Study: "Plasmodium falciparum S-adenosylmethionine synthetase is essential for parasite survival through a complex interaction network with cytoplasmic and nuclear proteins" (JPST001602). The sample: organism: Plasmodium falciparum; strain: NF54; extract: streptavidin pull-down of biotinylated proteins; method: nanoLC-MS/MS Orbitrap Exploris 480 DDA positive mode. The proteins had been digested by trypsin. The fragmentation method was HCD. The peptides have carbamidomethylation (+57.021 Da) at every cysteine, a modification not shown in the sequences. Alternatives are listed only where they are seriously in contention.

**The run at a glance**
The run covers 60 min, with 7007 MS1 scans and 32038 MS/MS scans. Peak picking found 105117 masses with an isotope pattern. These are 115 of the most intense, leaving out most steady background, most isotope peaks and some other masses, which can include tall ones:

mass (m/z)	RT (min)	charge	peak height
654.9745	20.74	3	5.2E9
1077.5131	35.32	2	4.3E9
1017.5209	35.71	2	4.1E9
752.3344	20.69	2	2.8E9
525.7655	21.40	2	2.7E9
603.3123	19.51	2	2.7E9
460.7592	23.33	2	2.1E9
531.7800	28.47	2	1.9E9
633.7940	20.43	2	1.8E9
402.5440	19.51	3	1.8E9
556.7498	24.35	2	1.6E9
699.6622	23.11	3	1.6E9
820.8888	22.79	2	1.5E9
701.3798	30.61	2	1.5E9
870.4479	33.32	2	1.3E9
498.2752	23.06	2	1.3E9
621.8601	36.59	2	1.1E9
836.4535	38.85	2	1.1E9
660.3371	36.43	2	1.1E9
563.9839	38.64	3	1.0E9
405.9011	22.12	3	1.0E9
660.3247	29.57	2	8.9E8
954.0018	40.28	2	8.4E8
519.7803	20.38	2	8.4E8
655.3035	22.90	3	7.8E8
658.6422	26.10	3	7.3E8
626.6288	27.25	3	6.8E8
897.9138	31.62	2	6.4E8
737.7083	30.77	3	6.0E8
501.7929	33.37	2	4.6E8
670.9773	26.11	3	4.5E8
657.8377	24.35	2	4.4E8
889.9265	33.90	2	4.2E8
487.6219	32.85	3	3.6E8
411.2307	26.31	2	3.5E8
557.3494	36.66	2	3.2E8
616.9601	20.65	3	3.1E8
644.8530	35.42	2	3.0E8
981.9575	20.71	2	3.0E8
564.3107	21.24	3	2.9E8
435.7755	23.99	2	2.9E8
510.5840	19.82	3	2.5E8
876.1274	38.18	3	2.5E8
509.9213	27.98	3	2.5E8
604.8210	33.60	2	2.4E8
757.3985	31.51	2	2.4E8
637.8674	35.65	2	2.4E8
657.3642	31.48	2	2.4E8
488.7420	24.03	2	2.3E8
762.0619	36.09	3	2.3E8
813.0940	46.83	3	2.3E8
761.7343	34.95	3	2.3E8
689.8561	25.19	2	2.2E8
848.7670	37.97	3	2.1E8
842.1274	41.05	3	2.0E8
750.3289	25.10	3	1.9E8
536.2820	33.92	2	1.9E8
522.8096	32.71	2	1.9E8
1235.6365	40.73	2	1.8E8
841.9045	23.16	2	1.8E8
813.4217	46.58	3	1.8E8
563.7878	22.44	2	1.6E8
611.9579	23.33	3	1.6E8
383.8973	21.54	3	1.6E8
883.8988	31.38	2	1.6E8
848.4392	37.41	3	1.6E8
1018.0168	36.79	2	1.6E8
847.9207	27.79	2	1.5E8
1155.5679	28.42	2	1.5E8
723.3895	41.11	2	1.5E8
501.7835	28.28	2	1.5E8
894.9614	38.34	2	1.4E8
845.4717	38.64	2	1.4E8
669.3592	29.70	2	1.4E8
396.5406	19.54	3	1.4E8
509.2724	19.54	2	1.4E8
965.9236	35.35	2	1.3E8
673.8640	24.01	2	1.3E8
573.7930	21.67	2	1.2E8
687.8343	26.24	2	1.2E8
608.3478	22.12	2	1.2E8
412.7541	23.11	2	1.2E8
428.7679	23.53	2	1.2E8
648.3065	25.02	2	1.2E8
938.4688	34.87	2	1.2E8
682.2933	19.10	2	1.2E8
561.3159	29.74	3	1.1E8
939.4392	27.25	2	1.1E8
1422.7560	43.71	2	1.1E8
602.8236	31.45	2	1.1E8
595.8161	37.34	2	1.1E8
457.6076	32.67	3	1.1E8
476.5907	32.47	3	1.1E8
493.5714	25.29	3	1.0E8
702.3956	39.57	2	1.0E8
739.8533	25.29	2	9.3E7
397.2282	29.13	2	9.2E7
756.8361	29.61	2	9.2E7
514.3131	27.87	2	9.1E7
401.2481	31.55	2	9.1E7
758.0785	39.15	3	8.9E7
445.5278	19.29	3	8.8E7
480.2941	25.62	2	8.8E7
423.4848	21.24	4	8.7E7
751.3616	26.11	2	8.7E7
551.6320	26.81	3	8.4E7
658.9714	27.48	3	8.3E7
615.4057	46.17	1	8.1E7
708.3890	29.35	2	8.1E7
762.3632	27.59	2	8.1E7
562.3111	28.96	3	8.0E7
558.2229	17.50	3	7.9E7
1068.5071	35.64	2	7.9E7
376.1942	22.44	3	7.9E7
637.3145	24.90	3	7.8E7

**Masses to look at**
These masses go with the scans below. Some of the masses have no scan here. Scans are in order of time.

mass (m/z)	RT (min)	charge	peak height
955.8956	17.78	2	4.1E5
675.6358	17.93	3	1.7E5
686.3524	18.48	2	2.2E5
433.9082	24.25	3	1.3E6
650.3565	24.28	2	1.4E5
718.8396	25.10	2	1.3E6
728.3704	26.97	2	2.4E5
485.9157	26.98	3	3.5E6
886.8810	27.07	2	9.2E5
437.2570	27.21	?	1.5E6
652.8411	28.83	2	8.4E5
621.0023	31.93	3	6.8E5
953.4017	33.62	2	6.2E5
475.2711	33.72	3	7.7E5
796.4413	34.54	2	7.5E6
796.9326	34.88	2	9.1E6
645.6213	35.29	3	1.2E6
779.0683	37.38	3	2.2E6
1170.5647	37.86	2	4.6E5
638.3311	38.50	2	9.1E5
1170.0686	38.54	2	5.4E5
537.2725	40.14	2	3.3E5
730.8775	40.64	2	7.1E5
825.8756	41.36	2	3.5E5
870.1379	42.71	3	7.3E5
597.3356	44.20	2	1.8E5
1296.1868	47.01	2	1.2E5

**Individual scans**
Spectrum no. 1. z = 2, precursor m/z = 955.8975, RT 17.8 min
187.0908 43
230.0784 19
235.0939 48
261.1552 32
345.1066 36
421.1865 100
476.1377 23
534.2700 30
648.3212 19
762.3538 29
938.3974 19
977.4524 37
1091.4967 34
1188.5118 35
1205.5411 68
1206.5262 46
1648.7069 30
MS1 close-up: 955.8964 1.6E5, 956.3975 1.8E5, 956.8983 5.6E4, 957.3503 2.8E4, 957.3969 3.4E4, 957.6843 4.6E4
What each peak is: 230.0784 int(ND) | 235.0939 a_2+ | 261.1552 y_2+ | 345.1066 int(NDD) | 421.1865 y_3+ | 534.2700 y_4+ | 648.3212 y_5+ | 762.3538 y_6+ | 977.4524 y_8+ | 1091.4967 y_9+ | 1188.5118 y_10-NH3+ | 1205.5411 y_10+ | 1648.7069 y_14+
Interpretation: MMNDDVNNTNNNICNK (prob. 0.99)

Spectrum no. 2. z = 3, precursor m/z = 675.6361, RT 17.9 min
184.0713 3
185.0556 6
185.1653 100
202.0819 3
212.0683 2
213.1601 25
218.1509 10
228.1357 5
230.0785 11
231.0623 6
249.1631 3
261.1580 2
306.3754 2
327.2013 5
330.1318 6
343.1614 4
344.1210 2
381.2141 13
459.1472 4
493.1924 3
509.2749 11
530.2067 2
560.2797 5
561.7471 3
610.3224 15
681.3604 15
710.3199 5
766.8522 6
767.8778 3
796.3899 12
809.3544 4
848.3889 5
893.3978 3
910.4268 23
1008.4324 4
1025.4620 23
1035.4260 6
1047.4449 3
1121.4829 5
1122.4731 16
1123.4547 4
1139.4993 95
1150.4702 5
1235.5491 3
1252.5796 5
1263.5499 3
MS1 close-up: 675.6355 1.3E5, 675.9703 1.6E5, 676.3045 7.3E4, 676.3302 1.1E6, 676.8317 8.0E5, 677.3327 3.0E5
What each peak is: 231.0623 b_2+ | 261.1580 y_2+ | 330.1318 b_3+ | 493.1924 b_4+ | 710.3199 y_12++ | 766.8522 y_13++ | 809.3544 y_7+ | 848.3889 y_14++ | 1047.4449 y_9+
Interpretation: DDVYIDKETHTNDMSNK (prob. 0.90)
Probably mixed in: VINDNDATQYAK (2+), giving 213.1601 b_2+ | 218.1509 y_2+ | 381.2141 y_3+ | 509.2749 y_4+ | 610.3224 y_5+ | 681.3604 y_6+ | 796.3899 y_7+ | 910.4268 y_8+ | 1025.4620 y_9+ | 1139.4993 y_10+ | 1252.5796 y_11+

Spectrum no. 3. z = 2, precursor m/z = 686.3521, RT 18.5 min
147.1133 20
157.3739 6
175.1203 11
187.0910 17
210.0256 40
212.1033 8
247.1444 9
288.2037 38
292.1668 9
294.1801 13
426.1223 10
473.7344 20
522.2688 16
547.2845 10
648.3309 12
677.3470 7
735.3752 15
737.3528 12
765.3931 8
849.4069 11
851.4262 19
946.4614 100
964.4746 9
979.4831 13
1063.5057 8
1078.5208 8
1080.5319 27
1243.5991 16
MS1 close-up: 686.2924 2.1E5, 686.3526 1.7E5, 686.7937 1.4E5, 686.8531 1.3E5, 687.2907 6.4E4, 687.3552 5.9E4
What each peak is: 147.1133 y_1+ | 292.1668 b_2+ | 294.1801 y_2+ | 473.7344 b_8-H2O++ | 522.2688 y_4+ | 677.3470 parent-H2O++ | 737.3528 b_6+ | 851.4262 y_7+ | 946.4614 b_8-H2O+ | 964.4746 b_8+ | 979.4831 y_8+ | 1063.5057 y_9-NH3+ | 1078.5208 b_9+ | 1080.5319 y_9+ | 1243.5991 y_10+
Interpretation: KYTQSEINNFK (prob. 0.99)

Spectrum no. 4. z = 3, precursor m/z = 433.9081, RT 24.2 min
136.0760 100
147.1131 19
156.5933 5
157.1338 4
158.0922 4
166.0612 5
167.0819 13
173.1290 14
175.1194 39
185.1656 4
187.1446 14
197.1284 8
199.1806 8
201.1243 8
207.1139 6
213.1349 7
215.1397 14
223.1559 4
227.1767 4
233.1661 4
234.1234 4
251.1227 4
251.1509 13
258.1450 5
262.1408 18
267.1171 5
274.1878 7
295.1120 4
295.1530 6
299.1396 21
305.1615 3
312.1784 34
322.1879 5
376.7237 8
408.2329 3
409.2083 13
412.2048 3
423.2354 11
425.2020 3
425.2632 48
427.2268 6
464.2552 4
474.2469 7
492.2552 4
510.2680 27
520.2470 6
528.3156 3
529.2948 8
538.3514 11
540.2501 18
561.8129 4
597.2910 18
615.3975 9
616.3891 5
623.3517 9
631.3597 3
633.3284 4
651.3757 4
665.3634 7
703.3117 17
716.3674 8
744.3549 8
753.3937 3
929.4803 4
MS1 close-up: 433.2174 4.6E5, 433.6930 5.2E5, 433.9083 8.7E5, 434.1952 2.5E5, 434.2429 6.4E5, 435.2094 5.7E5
What each peak is: 156.5933 y_2++ | 158.0922 y_1-NH3+ | 175.1194 y_1+ | 213.1349 y_3++ | 215.1397 a_2+ | 295.1530 y_2-NH3+ | 312.1784 y_2+ | 408.2329 y_3-NH3+ | 425.2632 y_3+ | 529.2948 y_8++ | 538.3514 y_4+ | 597.2910 b_5-H2O+ | 744.3549 b_6-H2O+ | 929.4803 y_7+
Interpretation: EIKEDFLIHR (prob. 0.99)

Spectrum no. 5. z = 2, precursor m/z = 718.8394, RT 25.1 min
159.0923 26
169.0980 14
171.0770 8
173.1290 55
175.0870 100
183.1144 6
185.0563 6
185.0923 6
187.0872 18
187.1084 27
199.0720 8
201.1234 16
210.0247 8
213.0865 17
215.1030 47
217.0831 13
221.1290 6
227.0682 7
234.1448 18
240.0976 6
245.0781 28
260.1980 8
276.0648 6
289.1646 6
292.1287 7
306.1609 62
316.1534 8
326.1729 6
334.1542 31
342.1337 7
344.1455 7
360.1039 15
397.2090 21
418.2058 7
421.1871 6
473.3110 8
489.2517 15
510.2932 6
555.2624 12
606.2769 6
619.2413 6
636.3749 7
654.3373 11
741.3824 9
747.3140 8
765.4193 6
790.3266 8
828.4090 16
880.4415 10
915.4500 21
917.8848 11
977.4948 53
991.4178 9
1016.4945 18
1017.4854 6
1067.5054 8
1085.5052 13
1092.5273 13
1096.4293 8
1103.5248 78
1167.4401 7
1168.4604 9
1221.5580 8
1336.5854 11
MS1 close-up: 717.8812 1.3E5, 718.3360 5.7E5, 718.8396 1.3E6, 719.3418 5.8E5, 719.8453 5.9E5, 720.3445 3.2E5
What each peak is: 159.0923 immonium W | 234.1448 y_2+ | 306.1609 a_2+ | 334.1542 b_2+ | 397.2090 y_3+ | 421.1871 b_3+ | 510.2932 y_4+ | 654.3373 y_6+ | 741.3824 y_7+ | 828.4090 y_8+ | 915.4500 y_9+ | 1016.4945 y_10+ | 1085.5052 y_11-H2O+ | 1103.5248 y_11+
Interpretation: FWSTSSSGSIYSK (prob. 0.99)

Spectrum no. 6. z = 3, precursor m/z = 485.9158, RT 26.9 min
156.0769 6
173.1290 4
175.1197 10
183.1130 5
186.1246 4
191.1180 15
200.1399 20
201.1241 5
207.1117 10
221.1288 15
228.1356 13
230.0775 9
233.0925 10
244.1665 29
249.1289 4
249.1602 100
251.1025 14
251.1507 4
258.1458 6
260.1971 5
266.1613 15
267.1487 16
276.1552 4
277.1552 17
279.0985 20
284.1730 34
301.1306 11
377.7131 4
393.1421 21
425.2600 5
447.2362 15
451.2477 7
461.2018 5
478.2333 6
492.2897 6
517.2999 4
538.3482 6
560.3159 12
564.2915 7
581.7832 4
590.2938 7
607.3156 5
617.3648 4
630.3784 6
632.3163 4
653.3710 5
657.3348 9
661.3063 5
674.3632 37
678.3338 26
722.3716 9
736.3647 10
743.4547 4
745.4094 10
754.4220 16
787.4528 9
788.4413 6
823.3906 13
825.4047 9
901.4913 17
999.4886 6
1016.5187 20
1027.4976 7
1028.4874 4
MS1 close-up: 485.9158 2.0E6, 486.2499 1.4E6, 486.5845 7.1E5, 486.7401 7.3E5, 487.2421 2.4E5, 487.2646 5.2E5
What each peak is: 200.1399 int(NI-CO) | 228.1356 int(NI) | 230.0775 int(DN) | 249.1602 a_2+ | 251.1025 int(YD-CO) | 266.1613 y_2-H2O+ | 267.1487 y_2-NH3+ | 277.1552 b_2+ | 279.0985 int(YD) | 284.1730 y_2+ | 301.1306 int(YH) | 393.1421 int(YDN) | 447.2362 y_3+ | 451.2477 y_7++ | 560.3159 y_4+ | 581.7832 y_9-NH3++ | 590.2938 y_9++ | 657.3348 y_5-NH3+ | 674.3632 y_5+ | 787.4528 y_6+ | 901.4913 y_7+ | 999.4886 y_8-NH3+ | 1016.5187 y_8+
Interpretation: YIYDNINLYHK (prob. 0.99)

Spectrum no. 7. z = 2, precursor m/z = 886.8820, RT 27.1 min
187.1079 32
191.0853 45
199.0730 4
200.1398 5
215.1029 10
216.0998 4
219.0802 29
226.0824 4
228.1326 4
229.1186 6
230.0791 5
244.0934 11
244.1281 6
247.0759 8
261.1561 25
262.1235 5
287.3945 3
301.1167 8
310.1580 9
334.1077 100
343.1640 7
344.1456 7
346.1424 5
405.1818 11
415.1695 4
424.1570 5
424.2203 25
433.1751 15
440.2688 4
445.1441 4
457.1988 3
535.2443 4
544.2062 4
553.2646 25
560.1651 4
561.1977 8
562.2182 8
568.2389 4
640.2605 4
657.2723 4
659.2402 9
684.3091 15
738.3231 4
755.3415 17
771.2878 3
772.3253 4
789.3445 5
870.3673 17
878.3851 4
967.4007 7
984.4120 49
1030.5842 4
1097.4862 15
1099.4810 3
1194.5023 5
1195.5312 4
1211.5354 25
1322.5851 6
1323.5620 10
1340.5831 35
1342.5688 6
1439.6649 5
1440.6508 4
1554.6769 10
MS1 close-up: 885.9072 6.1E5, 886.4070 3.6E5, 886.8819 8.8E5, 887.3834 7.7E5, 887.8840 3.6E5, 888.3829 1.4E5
What each peak is: 187.1079 int(DV-CO) | 191.0853 a_2+ | 200.1398 int(NI-CO) | 215.1029 int(DV) | 216.0998 int(EN-CO) | 219.0802 b_2+ | 226.0824 int(EN-H2O) | 228.1326 int(NI) | 229.1186 int(VE) | 230.0791 int(ND) | 244.0934 int(EN) | 244.1281 y_2-NH3+ | 247.0759 int(MD) | 261.1561 y_2+ | 301.1167 int(NDA) | 334.1077 b_3+ | 343.1640 int(VEN) | 344.1456 int(DVE) | 346.1424 int(MDV) | 405.1818 a_4+ | 415.1695 b_4-H2O+ | 424.1570 int(MEY) | 424.2203 y_3+ | 433.1751 b_4+ | 544.2062 b_5-H2O+ | 553.2646 y_4+ | 562.2182 b_5+ | 659.2402 b_6-NH3+ | 684.3091 y_5+ | 755.3415 y_6+ | 772.3253 b_7-NH3+ | 789.3445 b_7+ | 870.3673 y_7+ | 984.4120 y_8+ | 1097.4862 y_9+ | 1194.5023 y_10-NH3+ | 1211.5354 y_10+ | 1323.5620 y_11-NH3+ | 1340.5831 y_11+ | 1554.6769 y_13+
Interpretation: SMDVENINDAMEYNK (prob. 0.99)

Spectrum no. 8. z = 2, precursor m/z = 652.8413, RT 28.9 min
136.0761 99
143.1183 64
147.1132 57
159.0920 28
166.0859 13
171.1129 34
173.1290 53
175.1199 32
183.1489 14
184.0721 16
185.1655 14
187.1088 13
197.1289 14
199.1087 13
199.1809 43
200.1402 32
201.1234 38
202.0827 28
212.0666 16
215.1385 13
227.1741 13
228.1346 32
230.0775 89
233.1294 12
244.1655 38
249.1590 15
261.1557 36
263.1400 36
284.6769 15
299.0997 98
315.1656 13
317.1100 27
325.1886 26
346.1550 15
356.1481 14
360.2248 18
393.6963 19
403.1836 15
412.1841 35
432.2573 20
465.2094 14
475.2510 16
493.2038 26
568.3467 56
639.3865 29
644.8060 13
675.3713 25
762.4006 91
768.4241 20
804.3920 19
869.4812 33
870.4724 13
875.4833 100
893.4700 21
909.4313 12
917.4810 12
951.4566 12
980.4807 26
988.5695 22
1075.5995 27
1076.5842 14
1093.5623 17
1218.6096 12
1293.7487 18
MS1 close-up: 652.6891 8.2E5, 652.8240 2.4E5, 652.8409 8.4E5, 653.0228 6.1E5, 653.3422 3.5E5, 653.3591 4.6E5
What each peak is: 147.1132 y_1+ | 202.0827 a_2+ | 212.0666 b_2-H2O+ | 230.0775 b_2+ | 261.1557 y_2+ | 299.0997 b_3-H2O+ | 317.1100 b_3+ | 360.2248 y_3+ | 403.1836 int(SSLD) | 412.1841 b_4-H2O+ | 475.2510 y_4+ | 675.3713 y_6+ | 762.4006 y_7+ | 875.4833 y_8+ | 988.5695 y_9+ | 1075.5995 y_10+
Interpretation: NDSIISSLDVNK (prob. 0.99)

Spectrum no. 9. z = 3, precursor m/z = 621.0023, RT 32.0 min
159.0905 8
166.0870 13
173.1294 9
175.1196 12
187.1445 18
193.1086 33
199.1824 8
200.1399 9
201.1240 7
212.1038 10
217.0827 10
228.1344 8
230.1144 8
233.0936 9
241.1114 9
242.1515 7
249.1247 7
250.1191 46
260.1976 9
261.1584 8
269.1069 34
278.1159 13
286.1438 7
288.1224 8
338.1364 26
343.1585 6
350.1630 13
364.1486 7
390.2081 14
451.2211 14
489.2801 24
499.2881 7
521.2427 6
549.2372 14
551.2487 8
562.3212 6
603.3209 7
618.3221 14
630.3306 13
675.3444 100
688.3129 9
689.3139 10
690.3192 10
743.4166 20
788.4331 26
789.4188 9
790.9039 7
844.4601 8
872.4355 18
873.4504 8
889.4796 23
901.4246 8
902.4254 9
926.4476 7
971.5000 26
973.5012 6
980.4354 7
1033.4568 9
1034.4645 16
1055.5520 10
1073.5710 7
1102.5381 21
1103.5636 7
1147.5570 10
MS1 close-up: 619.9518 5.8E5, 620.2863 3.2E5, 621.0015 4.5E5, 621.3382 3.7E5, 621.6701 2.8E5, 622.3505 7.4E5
What each peak is: 175.1196 y_1+ | 390.2081 y_3+ | 489.2801 y_4+ | 499.2881 b_4+ | 618.3221 y_5+ | 630.3306 b_5+ | 675.3444 y_6+ | 743.4166 b_6+ | 788.4331 y_7+ | 844.4601 b_7+ | 889.4796 y_8+ | 1055.5520 b_9-H2O+ | 1073.5710 b_9+
Interpretation: KIEQMITQTLGEVSQR (prob. 0.99)

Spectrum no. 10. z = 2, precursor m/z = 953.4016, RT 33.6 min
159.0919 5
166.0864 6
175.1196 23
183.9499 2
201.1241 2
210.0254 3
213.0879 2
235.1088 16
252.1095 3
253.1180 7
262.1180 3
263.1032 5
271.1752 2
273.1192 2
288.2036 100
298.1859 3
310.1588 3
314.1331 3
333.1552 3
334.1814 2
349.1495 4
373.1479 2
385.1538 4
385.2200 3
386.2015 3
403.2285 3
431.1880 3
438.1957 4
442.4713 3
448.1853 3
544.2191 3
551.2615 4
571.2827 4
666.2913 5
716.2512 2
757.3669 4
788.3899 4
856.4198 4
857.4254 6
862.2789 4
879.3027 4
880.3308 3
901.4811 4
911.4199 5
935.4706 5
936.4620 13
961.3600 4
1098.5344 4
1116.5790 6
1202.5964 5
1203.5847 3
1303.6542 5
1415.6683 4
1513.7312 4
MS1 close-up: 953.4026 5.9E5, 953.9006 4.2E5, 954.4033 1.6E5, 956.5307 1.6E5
What each peak is: none
Interpretation: unassigned

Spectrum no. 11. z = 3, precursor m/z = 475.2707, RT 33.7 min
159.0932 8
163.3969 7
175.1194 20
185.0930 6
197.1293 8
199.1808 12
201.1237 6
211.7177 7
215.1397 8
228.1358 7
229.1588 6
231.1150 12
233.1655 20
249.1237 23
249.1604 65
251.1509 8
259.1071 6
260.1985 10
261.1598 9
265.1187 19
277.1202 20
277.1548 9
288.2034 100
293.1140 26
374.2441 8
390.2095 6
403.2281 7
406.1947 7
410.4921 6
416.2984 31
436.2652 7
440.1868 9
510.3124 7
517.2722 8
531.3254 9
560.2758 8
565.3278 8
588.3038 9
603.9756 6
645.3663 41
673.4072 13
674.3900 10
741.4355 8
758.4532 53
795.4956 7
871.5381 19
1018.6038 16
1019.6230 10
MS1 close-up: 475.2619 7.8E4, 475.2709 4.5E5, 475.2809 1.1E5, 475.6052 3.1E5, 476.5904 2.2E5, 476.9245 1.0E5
What each peak is: 249.1604 a_2+ | 277.1548 b_2+ | 374.2441 int(FIL) | 406.1947 b_3+ | 416.2984 y_3+ | 531.3254 y_4+ | 565.3278 y_9-H2O++ | 645.3663 y_5+ | 758.4532 y_6+ | 871.5381 y_7+ | 1018.6038 y_8+
Interpretation: LYEFILNDIRK (prob. 0.99)

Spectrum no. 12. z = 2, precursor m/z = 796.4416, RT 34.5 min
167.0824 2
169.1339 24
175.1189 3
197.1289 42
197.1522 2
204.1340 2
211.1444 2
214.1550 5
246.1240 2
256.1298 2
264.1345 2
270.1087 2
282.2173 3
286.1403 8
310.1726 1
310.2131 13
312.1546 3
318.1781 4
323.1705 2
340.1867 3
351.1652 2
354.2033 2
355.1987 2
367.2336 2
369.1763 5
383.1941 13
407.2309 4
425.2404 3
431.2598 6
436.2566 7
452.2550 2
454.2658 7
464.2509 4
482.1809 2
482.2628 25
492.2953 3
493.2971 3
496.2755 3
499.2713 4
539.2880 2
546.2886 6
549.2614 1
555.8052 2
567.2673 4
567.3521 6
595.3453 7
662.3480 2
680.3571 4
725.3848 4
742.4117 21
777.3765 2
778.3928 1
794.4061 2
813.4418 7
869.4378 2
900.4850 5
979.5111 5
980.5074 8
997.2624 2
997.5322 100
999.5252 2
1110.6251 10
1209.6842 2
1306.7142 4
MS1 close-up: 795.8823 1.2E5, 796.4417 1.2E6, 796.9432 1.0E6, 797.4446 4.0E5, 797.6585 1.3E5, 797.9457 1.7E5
What each peak is: 169.1339 int(PV-CO) | 197.1289 int(PV) | 204.1340 y_2+ | 211.1444 int(LP) | 256.1298 int(PSA) | 286.1403 b_3+ | 310.2131 int(LPV) | 312.1546 int(PVD) | 318.1781 y_3+ | 355.1987 a_4+ | 383.1941 b_4+ | 407.2309 y_8++ | 425.2404 int(DLPV) | 431.2598 y_4+ | 454.2658 a_5+ | 464.2509 b_5-H2O+ | 482.2628 b_5+ | 499.2713 y_10++ | 546.2886 y_5+ | 555.8052 y_11++ | 567.3521 a_6+ | 595.3453 b_6+ | 725.3848 y_7-NH3+ | 742.4117 y_7+ | 813.4418 y_8+ | 900.4850 y_9+ | 979.5111 y_10-H2O+ | 980.5074 y_10-NH3+ | 997.5322 y_10+ | 1110.6251 y_11+ | 1209.6842 y_12+
Interpretation: GDLPVIPSAPVDLNGK (prob. 0.99)

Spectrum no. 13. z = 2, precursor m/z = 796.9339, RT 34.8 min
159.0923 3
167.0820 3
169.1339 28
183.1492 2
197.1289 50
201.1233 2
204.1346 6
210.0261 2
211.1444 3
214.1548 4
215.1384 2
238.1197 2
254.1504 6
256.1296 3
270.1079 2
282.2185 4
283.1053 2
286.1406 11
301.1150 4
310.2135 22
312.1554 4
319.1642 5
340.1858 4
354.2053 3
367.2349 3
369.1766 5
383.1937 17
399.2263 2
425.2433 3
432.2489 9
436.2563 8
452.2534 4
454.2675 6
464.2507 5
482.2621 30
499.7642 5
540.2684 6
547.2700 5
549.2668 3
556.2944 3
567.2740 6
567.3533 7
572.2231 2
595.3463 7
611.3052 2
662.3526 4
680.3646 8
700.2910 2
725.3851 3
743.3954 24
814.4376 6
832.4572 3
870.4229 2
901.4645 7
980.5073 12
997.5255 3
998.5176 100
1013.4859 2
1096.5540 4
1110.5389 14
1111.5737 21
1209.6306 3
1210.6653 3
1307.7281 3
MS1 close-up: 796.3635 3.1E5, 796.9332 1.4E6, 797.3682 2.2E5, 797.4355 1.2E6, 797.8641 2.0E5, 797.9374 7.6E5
Against scan 12, the neutral mass is about 0.98 Da heavier. The peaks in common include that scan's b_3+, b_4+, b_5+, b_6+ and y_2+. Moved by the same mass: scan 12's y_3+ to 319.1642, y_4+ to 432.2489, y_5+ to 547.2700, y_7+ to 743.3954, y_8+ to 814.4376.
What each peak is: 169.1339 int(PV-CO) | 183.1492 int(LP-CO) | 197.1289 int(PV) | 204.1346 y_2+ | 211.1444 int(LP) | 238.1197 int(PSA-H2O) | 256.1296 int(PSA) | 286.1406 b_3+ | 310.2135 int(LPV) | 312.1554 int(PVD) | 319.1642 y_3+ | 383.1937 b_4+ | 425.2433 int(DLPV) | 432.2489 y_4+ | 452.2534 int(PSAPV) | 454.2675 a_5+ | 464.2507 b_5-H2O+ | 482.2621 b_5+ | 499.7642 y_10++ | 540.2684 int(PVDLN(deam)) | 547.2700 y_5+ | 567.3533 a_6+ | 595.3463 b_6+ | 725.3851 y_7-H2O+ | 743.3954 y_7+ | 814.4376 y_8+ | 832.4572 b_9-H2O+ | 901.4645 y_9+ | 980.5073 y_10-H2O+ | 998.5176 y_10+ | 1210.6653 y_12+ | 1307.7281 y_13+
Interpretation: GDLPVIPSAPVDLN(deam)GK (prob. 0.99)

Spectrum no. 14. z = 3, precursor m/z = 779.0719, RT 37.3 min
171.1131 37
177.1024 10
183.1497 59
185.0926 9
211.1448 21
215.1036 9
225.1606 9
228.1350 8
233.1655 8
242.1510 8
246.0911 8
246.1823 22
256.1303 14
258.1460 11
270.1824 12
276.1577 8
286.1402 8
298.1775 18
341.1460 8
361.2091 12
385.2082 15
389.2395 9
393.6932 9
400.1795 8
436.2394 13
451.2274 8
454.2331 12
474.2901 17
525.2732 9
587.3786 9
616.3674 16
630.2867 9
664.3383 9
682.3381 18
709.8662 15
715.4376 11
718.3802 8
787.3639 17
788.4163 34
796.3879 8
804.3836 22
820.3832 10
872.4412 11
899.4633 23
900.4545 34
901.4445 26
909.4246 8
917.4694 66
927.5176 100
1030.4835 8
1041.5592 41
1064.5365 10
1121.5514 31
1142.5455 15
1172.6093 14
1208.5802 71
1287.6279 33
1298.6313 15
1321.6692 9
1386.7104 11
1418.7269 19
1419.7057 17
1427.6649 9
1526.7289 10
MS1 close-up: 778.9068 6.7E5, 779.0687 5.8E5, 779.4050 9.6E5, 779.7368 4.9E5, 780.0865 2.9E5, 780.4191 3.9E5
What each peak is: 258.1460 y_2-H2O+ | 276.1577 y_2+ | 298.1775 int(PIS) | 389.2395 y_3+ | 393.6932 b_7-H2O++ | 525.2732 b_5-NH3+ | 616.3674 y_5+ | 709.8662 b_13++ | 787.3639 b_7-NH3+ | 788.4163 y_7+ | 804.3836 b_7+ | 899.4633 b_8-H2O+ | 900.4545 b_8-NH3+ | 917.4694 b_8+ | 1064.5365 y_9+ | 1121.5514 y_10+ | 1208.5802 y_11+ | 1321.6692 y_12+ | 1418.7269 b_13+
Interpretation: QADKVDFIPISGFEGDNLIEK (prob. 0.99)

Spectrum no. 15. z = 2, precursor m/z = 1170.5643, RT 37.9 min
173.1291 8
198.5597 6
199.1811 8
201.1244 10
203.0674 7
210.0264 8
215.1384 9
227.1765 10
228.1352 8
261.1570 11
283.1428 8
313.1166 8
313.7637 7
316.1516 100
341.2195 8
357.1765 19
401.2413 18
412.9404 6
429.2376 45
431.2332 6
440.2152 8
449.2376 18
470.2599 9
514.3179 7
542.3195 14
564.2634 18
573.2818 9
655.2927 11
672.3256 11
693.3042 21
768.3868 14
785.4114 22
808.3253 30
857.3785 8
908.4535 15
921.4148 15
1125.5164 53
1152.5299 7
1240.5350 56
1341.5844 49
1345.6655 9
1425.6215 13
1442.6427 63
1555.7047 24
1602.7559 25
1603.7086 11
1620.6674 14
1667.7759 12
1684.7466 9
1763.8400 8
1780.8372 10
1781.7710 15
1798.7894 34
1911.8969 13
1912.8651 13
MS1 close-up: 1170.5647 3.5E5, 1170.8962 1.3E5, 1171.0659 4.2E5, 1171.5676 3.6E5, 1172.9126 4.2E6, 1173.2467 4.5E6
What each peak is: 199.1811 int(LI-CO) | 203.0674 b_2+ | 215.1384 int(LT) | 227.1765 int(LI) | 228.1352 int(IN) | 261.1570 y_2+ | 316.1516 b_3+ | 341.2195 int(IIN) | 357.1765 int(INE) | 401.2413 a_4+ | 429.2376 b_4+ | 431.2332 y_4-H2O+ | 449.2376 y_4+ | 470.2599 int(IINE) | 542.3195 b_5+ | 564.2634 y_5+ | 693.3042 y_6+ | 768.3868 b_7-NH3+ | 785.4114 b_7+ | 808.3253 y_7+ | 921.4148 y_8+ | 1125.5164 y_10+ | 1240.5350 y_11+ | 1341.5844 y_12+ | 1425.6215 y_13-NH3+ | 1442.6427 y_13+ | 1555.7047 y_14+ | 1684.7466 y_15+ | 1781.7710 y_16-NH3+ | 1798.7894 y_16+ | 1911.8969 y_17+
Interpretation: SDLIINELTTN(deam)GFIDEDTSNK (prob. 0.99)

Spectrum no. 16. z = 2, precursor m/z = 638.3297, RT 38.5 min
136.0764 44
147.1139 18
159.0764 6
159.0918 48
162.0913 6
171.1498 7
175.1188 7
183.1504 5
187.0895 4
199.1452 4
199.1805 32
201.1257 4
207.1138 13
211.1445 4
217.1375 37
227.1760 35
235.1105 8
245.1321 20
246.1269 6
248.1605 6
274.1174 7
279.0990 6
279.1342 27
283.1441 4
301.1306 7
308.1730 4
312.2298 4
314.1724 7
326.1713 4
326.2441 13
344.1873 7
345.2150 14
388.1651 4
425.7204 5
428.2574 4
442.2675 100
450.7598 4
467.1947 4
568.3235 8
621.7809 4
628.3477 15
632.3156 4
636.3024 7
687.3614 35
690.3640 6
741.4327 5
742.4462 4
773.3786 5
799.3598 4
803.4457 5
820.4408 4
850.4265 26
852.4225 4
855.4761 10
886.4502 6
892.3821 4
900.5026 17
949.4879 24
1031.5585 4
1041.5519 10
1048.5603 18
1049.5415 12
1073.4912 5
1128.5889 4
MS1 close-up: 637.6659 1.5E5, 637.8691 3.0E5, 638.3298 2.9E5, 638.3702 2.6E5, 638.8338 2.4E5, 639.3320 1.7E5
What each peak is: 147.1139 y_1+ | 159.0918 immonium W | 207.1138 a_2+ | 235.1105 b_2+ | 248.1605 y_2+ | 345.2150 y_3+ | 388.1651 int(SWN) | 442.2675 y_4+ | 628.3477 y_5+ | 741.4327 y_6+ | 855.4761 y_7+ | 1041.5519 y_8+ | 1128.5889 y_9+
Interpretation: FSWNLWPPTK (prob. 0.99)

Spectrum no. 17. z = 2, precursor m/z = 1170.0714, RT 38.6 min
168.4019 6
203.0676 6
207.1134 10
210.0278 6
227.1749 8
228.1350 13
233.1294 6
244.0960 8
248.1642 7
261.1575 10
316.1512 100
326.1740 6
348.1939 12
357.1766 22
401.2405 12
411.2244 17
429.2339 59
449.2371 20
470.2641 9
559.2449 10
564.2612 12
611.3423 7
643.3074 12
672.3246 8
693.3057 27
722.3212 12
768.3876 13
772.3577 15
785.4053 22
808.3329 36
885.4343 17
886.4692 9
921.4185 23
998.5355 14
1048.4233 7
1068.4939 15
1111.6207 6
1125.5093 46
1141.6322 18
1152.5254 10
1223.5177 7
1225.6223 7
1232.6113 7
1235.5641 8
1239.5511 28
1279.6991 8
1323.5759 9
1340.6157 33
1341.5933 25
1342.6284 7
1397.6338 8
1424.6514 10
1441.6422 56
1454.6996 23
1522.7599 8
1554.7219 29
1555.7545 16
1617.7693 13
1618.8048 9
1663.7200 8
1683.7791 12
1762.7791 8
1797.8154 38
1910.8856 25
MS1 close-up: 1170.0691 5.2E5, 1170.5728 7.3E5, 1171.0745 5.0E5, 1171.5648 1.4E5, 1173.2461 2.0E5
Compared with scan 15, the neutral mass is about 0.99 Da lighter. Shared peaks include that scan's b_7+, y_2+, y_4+, y_5+, y_6+, y_7+, y_8+ and y_10+. Moved by the same mass: that scan's y_11+ to 1239.5511, y_12+ to 1340.6157, y_13+ to 1441.6422, y_14+ to 1554.7219, y_15+ to 1683.7791.
What each peak is: 203.0676 b_2+ | 227.1749 int(LI) | 228.1350 int(IN) | 261.1575 y_2+ | 316.1512 b_3+ | 348.1939 y_3+ | 357.1766 int(INE) | 401.2405 a_4+ | 411.2244 b_4-H2O+ | 429.2339 b_4+ | 449.2371 y_4+ | 470.2641 int(IINE) | 564.2612 y_5+ | 693.3057 y_6+ | 768.3876 b_7-NH3+ | 785.4053 b_7+ | 808.3329 y_7+ | 921.4185 y_8+ | 1068.4939 y_9+ | 1125.5093 y_10+ | 1239.5511 y_11+ | 1323.5759 y_12-NH3+ | 1340.6157 y_12+ | 1441.6422 y_13+ | 1554.7219 y_14+ | 1683.7791 y_15+ | 1797.8154 y_16+ | 1910.8856 y_17+
Interpretation: SDLIINELTTNGFIDEDTSNK (prob. 0.99)

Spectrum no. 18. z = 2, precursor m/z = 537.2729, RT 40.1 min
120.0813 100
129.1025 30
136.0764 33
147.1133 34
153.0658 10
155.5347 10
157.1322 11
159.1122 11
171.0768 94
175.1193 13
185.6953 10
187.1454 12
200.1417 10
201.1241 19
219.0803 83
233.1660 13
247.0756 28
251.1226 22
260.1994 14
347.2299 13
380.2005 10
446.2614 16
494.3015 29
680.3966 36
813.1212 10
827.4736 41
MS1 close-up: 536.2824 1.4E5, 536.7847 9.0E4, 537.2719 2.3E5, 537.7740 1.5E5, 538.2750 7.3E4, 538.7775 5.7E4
What each peak is: 120.0813 immonium F | 129.1025 y_1-H2O+ | 147.1133 y_1+ | 201.1241 int(SL) | 219.0803 a_2+ | 247.0756 b_2+ | 260.1994 y_2+ | 347.2299 y_3+ | 494.3015 y_4+ | 680.3966 y_6+ | 827.4736 y_7+
Interpretation: DMFSVFSLK (prob. 0.99)

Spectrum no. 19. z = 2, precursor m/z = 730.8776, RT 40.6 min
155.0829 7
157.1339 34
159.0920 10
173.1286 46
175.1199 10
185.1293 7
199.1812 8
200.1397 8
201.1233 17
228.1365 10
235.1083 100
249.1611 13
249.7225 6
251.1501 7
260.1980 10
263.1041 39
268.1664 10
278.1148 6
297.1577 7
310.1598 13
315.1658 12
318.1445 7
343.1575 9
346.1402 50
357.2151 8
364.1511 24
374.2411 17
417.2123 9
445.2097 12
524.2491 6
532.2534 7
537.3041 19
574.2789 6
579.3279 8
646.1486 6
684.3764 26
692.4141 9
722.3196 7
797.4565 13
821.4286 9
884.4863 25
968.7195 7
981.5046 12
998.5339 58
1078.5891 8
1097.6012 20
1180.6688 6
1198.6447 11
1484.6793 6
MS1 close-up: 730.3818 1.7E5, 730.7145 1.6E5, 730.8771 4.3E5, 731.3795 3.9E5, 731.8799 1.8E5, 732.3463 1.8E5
What each peak is: 173.1286 int(TV-CO) | 200.1397 int(NL-CO) | 201.1233 int(TV) | 228.1365 int(NL) | 235.1083 a_2+ | 260.1980 y_2+ | 263.1041 b_2+ | 278.1148 int(YN) | 297.1577 int(TVN-H2O) | 315.1658 int(TVN) | 346.1402 b_3-H2O+ | 357.2151 y_3-NH3+ | 364.1511 b_3+ | 374.2411 y_3+ | 445.2097 b_4-H2O+ | 537.3041 y_4+ | 684.3764 y_5+ | 797.4565 y_6+ | 884.4863 y_7+ | 981.5046 y_8-NH3+ | 998.5339 y_8+ | 1097.6012 y_9+ | 1198.6447 y_10+
Interpretation: DFTVNSLFYNLK (prob. 0.99)

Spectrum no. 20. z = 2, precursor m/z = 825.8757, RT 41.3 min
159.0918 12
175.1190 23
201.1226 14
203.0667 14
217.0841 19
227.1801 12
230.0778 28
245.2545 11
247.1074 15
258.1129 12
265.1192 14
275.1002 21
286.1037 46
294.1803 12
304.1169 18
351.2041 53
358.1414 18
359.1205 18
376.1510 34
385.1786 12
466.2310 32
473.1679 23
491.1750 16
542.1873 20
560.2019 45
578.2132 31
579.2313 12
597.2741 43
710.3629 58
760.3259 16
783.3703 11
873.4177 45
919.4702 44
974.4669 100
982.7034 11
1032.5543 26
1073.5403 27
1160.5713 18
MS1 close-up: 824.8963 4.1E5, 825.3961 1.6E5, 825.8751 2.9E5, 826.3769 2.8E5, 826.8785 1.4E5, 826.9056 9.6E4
What each peak is: 201.1226 int(VT) | 203.0667 int(DS) | 217.0841 int(TD) | 247.1074 a_2+ | 265.1192 int(YT) | 275.1002 b_2+ | 286.1037 int(TDS-H2O) | 294.1803 y_2+ | 304.1169 int(TDS) | 351.2041 y_3+ | 358.1414 b_3-H2O+ | 359.1205 b_3-NH3+ | 376.1510 b_3+ | 466.2310 y_4+ | 473.1679 b_4-H2O+ | 491.1750 b_4+ | 560.2019 b_5-H2O+ | 578.2132 b_5+ | 597.2741 y_5+ | 710.3629 y_6+ | 760.3259 b_7-H2O+ | 873.4177 y_7+ | 974.4669 y_8+ | 1073.5403 y_9+ | 1160.5713 y_10+
Interpretation: (pyro)-QYTDSVTYLMDGFK (prob. 0.99)

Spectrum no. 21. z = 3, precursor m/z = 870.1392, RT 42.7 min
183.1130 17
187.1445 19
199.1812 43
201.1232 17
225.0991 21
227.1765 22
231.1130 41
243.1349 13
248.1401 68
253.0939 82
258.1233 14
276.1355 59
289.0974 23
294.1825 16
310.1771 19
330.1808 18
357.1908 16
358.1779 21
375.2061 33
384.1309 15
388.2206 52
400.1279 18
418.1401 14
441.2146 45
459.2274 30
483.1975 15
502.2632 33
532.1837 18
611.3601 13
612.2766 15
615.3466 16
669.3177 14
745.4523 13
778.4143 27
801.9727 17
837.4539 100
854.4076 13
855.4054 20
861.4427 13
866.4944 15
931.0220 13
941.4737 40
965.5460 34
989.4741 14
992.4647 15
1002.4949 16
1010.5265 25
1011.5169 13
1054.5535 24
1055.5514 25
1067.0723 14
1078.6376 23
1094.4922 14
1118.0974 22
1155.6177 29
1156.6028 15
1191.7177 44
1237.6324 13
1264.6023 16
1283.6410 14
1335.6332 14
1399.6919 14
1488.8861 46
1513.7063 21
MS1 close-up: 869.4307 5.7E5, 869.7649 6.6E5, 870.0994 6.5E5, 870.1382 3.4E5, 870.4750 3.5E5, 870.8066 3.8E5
What each peak is: 248.1401 a_2+ | 258.1233 b_2-H2O+ | 276.1355 b_2+ | 294.1825 y_2+ | 357.1908 b_3-H2O+ | 358.1779 b_3-NH3+ | 375.2061 b_3+ | 400.1279 int(CQE-H2O) | 418.1401 int(CQE) | 459.2274 b_4-NH3+ | 532.1837 int(CQEN) | 611.3601 y_5+ | 801.9727 y_14++ | 837.4539 y_7+ | 866.4944 y_15++ | 965.5460 y_8+ | 1010.5265 y_17++ | 1067.0723 y_18++ | 1078.6376 y_9+ | 1191.7177 y_10+ | 1399.6919 b_12-H2O+ | 1488.8861 y_13+
Interpretation: QFVTLCQENPSILLKPELGFFK (prob. 0.99)
Probably mixed in: LLDNETLYYLNPSGK (2+), giving 227.1765 b_2+ | 388.2206 y_4+ | 502.2632 y_5+ | 615.3466 y_6+ | 778.4143 y_7+ | 941.4737 y_8+

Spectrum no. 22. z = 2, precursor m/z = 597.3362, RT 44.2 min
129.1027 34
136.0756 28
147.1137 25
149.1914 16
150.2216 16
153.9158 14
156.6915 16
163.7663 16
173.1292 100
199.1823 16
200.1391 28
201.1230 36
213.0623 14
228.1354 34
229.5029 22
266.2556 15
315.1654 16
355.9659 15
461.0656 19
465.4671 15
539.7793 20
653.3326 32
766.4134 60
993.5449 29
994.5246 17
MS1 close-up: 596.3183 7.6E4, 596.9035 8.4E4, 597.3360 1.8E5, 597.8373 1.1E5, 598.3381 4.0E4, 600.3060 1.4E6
What each peak is: 129.1027 y_1-H2O+ | 147.1137 y_1+ | 173.1292 a_2+ | 200.1391 int(LN-CO) | 201.1230 b_2+ | 228.1354 int(LN) | 315.1654 b_3+ | 653.3326 y_5+ | 766.4134 y_6+ | 993.5449 y_8+
Interpretation: SLNIIMDFIK (prob. 0.90)

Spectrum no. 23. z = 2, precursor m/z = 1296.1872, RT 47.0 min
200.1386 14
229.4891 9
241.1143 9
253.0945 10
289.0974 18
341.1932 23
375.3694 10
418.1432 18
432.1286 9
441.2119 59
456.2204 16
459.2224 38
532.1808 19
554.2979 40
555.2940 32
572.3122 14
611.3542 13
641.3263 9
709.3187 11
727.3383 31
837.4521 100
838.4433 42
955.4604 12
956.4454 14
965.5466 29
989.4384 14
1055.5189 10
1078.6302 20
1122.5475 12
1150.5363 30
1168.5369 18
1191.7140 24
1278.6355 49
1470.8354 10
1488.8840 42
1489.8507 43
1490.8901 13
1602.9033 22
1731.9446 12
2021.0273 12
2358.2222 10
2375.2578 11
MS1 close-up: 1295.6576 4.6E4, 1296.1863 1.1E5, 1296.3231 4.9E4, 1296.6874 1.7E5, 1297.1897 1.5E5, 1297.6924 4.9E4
Relative to scan 21, the neutral mass is about 17.04 Da lighter. Recurring here: scan 21's y_5+, y_7+, y_8+, y_9+, y_10+ and y_13+.
What each peak is: 289.0974 int(CQ) | 441.2119 b_4-H2O+ | 459.2224 b_4+ | 532.1808 int(CQEN) | 554.2979 b_5-H2O+ | 572.3122 b_5+ | 611.3542 y_5+ | 837.4521 y_7+ | 965.5466 y_8+ | 989.4384 b_8+ | 1078.6302 y_9+ | 1191.7140 y_10+ | 1488.8840 y_13+
Interpretation: (pyro)-QFVTLCQENPSILLKPELGFFK (prob. 0.90)

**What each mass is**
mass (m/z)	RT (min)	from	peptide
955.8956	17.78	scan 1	MMNDDVNNTNNNICNK
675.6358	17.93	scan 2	DDVYIDKETHTNDMSNK
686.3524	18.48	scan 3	KYTQSEINNFK
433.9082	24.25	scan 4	EIKEDFLIHR
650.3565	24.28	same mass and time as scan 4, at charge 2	EIKEDFLIHR
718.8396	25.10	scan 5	FWSTSSSGSIYSK
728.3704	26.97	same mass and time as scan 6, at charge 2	YIYDNINLYHK
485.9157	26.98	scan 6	YIYDNINLYHK
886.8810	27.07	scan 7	SMDVENINDAMEYNK
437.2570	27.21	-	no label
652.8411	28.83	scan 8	NDSIISSLDVNK
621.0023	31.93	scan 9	KIEQMITQTLGEVSQR
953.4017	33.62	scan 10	no label
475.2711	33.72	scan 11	LYEFILNDIRK
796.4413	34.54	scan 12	GDLPVIPSAPVDLNGK
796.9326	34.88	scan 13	GDLPVIPSAPVDLN(deam)GK
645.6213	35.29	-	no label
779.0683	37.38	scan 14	QADKVDFIPISGFEGDNLIEK
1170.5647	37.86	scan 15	SDLIINELTTN(deam)GFIDEDTSNK
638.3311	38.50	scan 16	FSWNLWPPTK
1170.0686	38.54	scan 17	SDLIINELTTNGFIDEDTSNK
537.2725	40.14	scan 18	DMFSVFSLK
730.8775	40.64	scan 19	DFTVNSLFYNLK
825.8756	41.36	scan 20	(pyro)-QYTDSVTYLMDGFK
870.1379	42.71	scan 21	QFVTLCQENPSILLKPELGFFK
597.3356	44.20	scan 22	SLNIIMDFIK
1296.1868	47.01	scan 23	(pyro)-QFVTLCQENPSILLKPELGFFK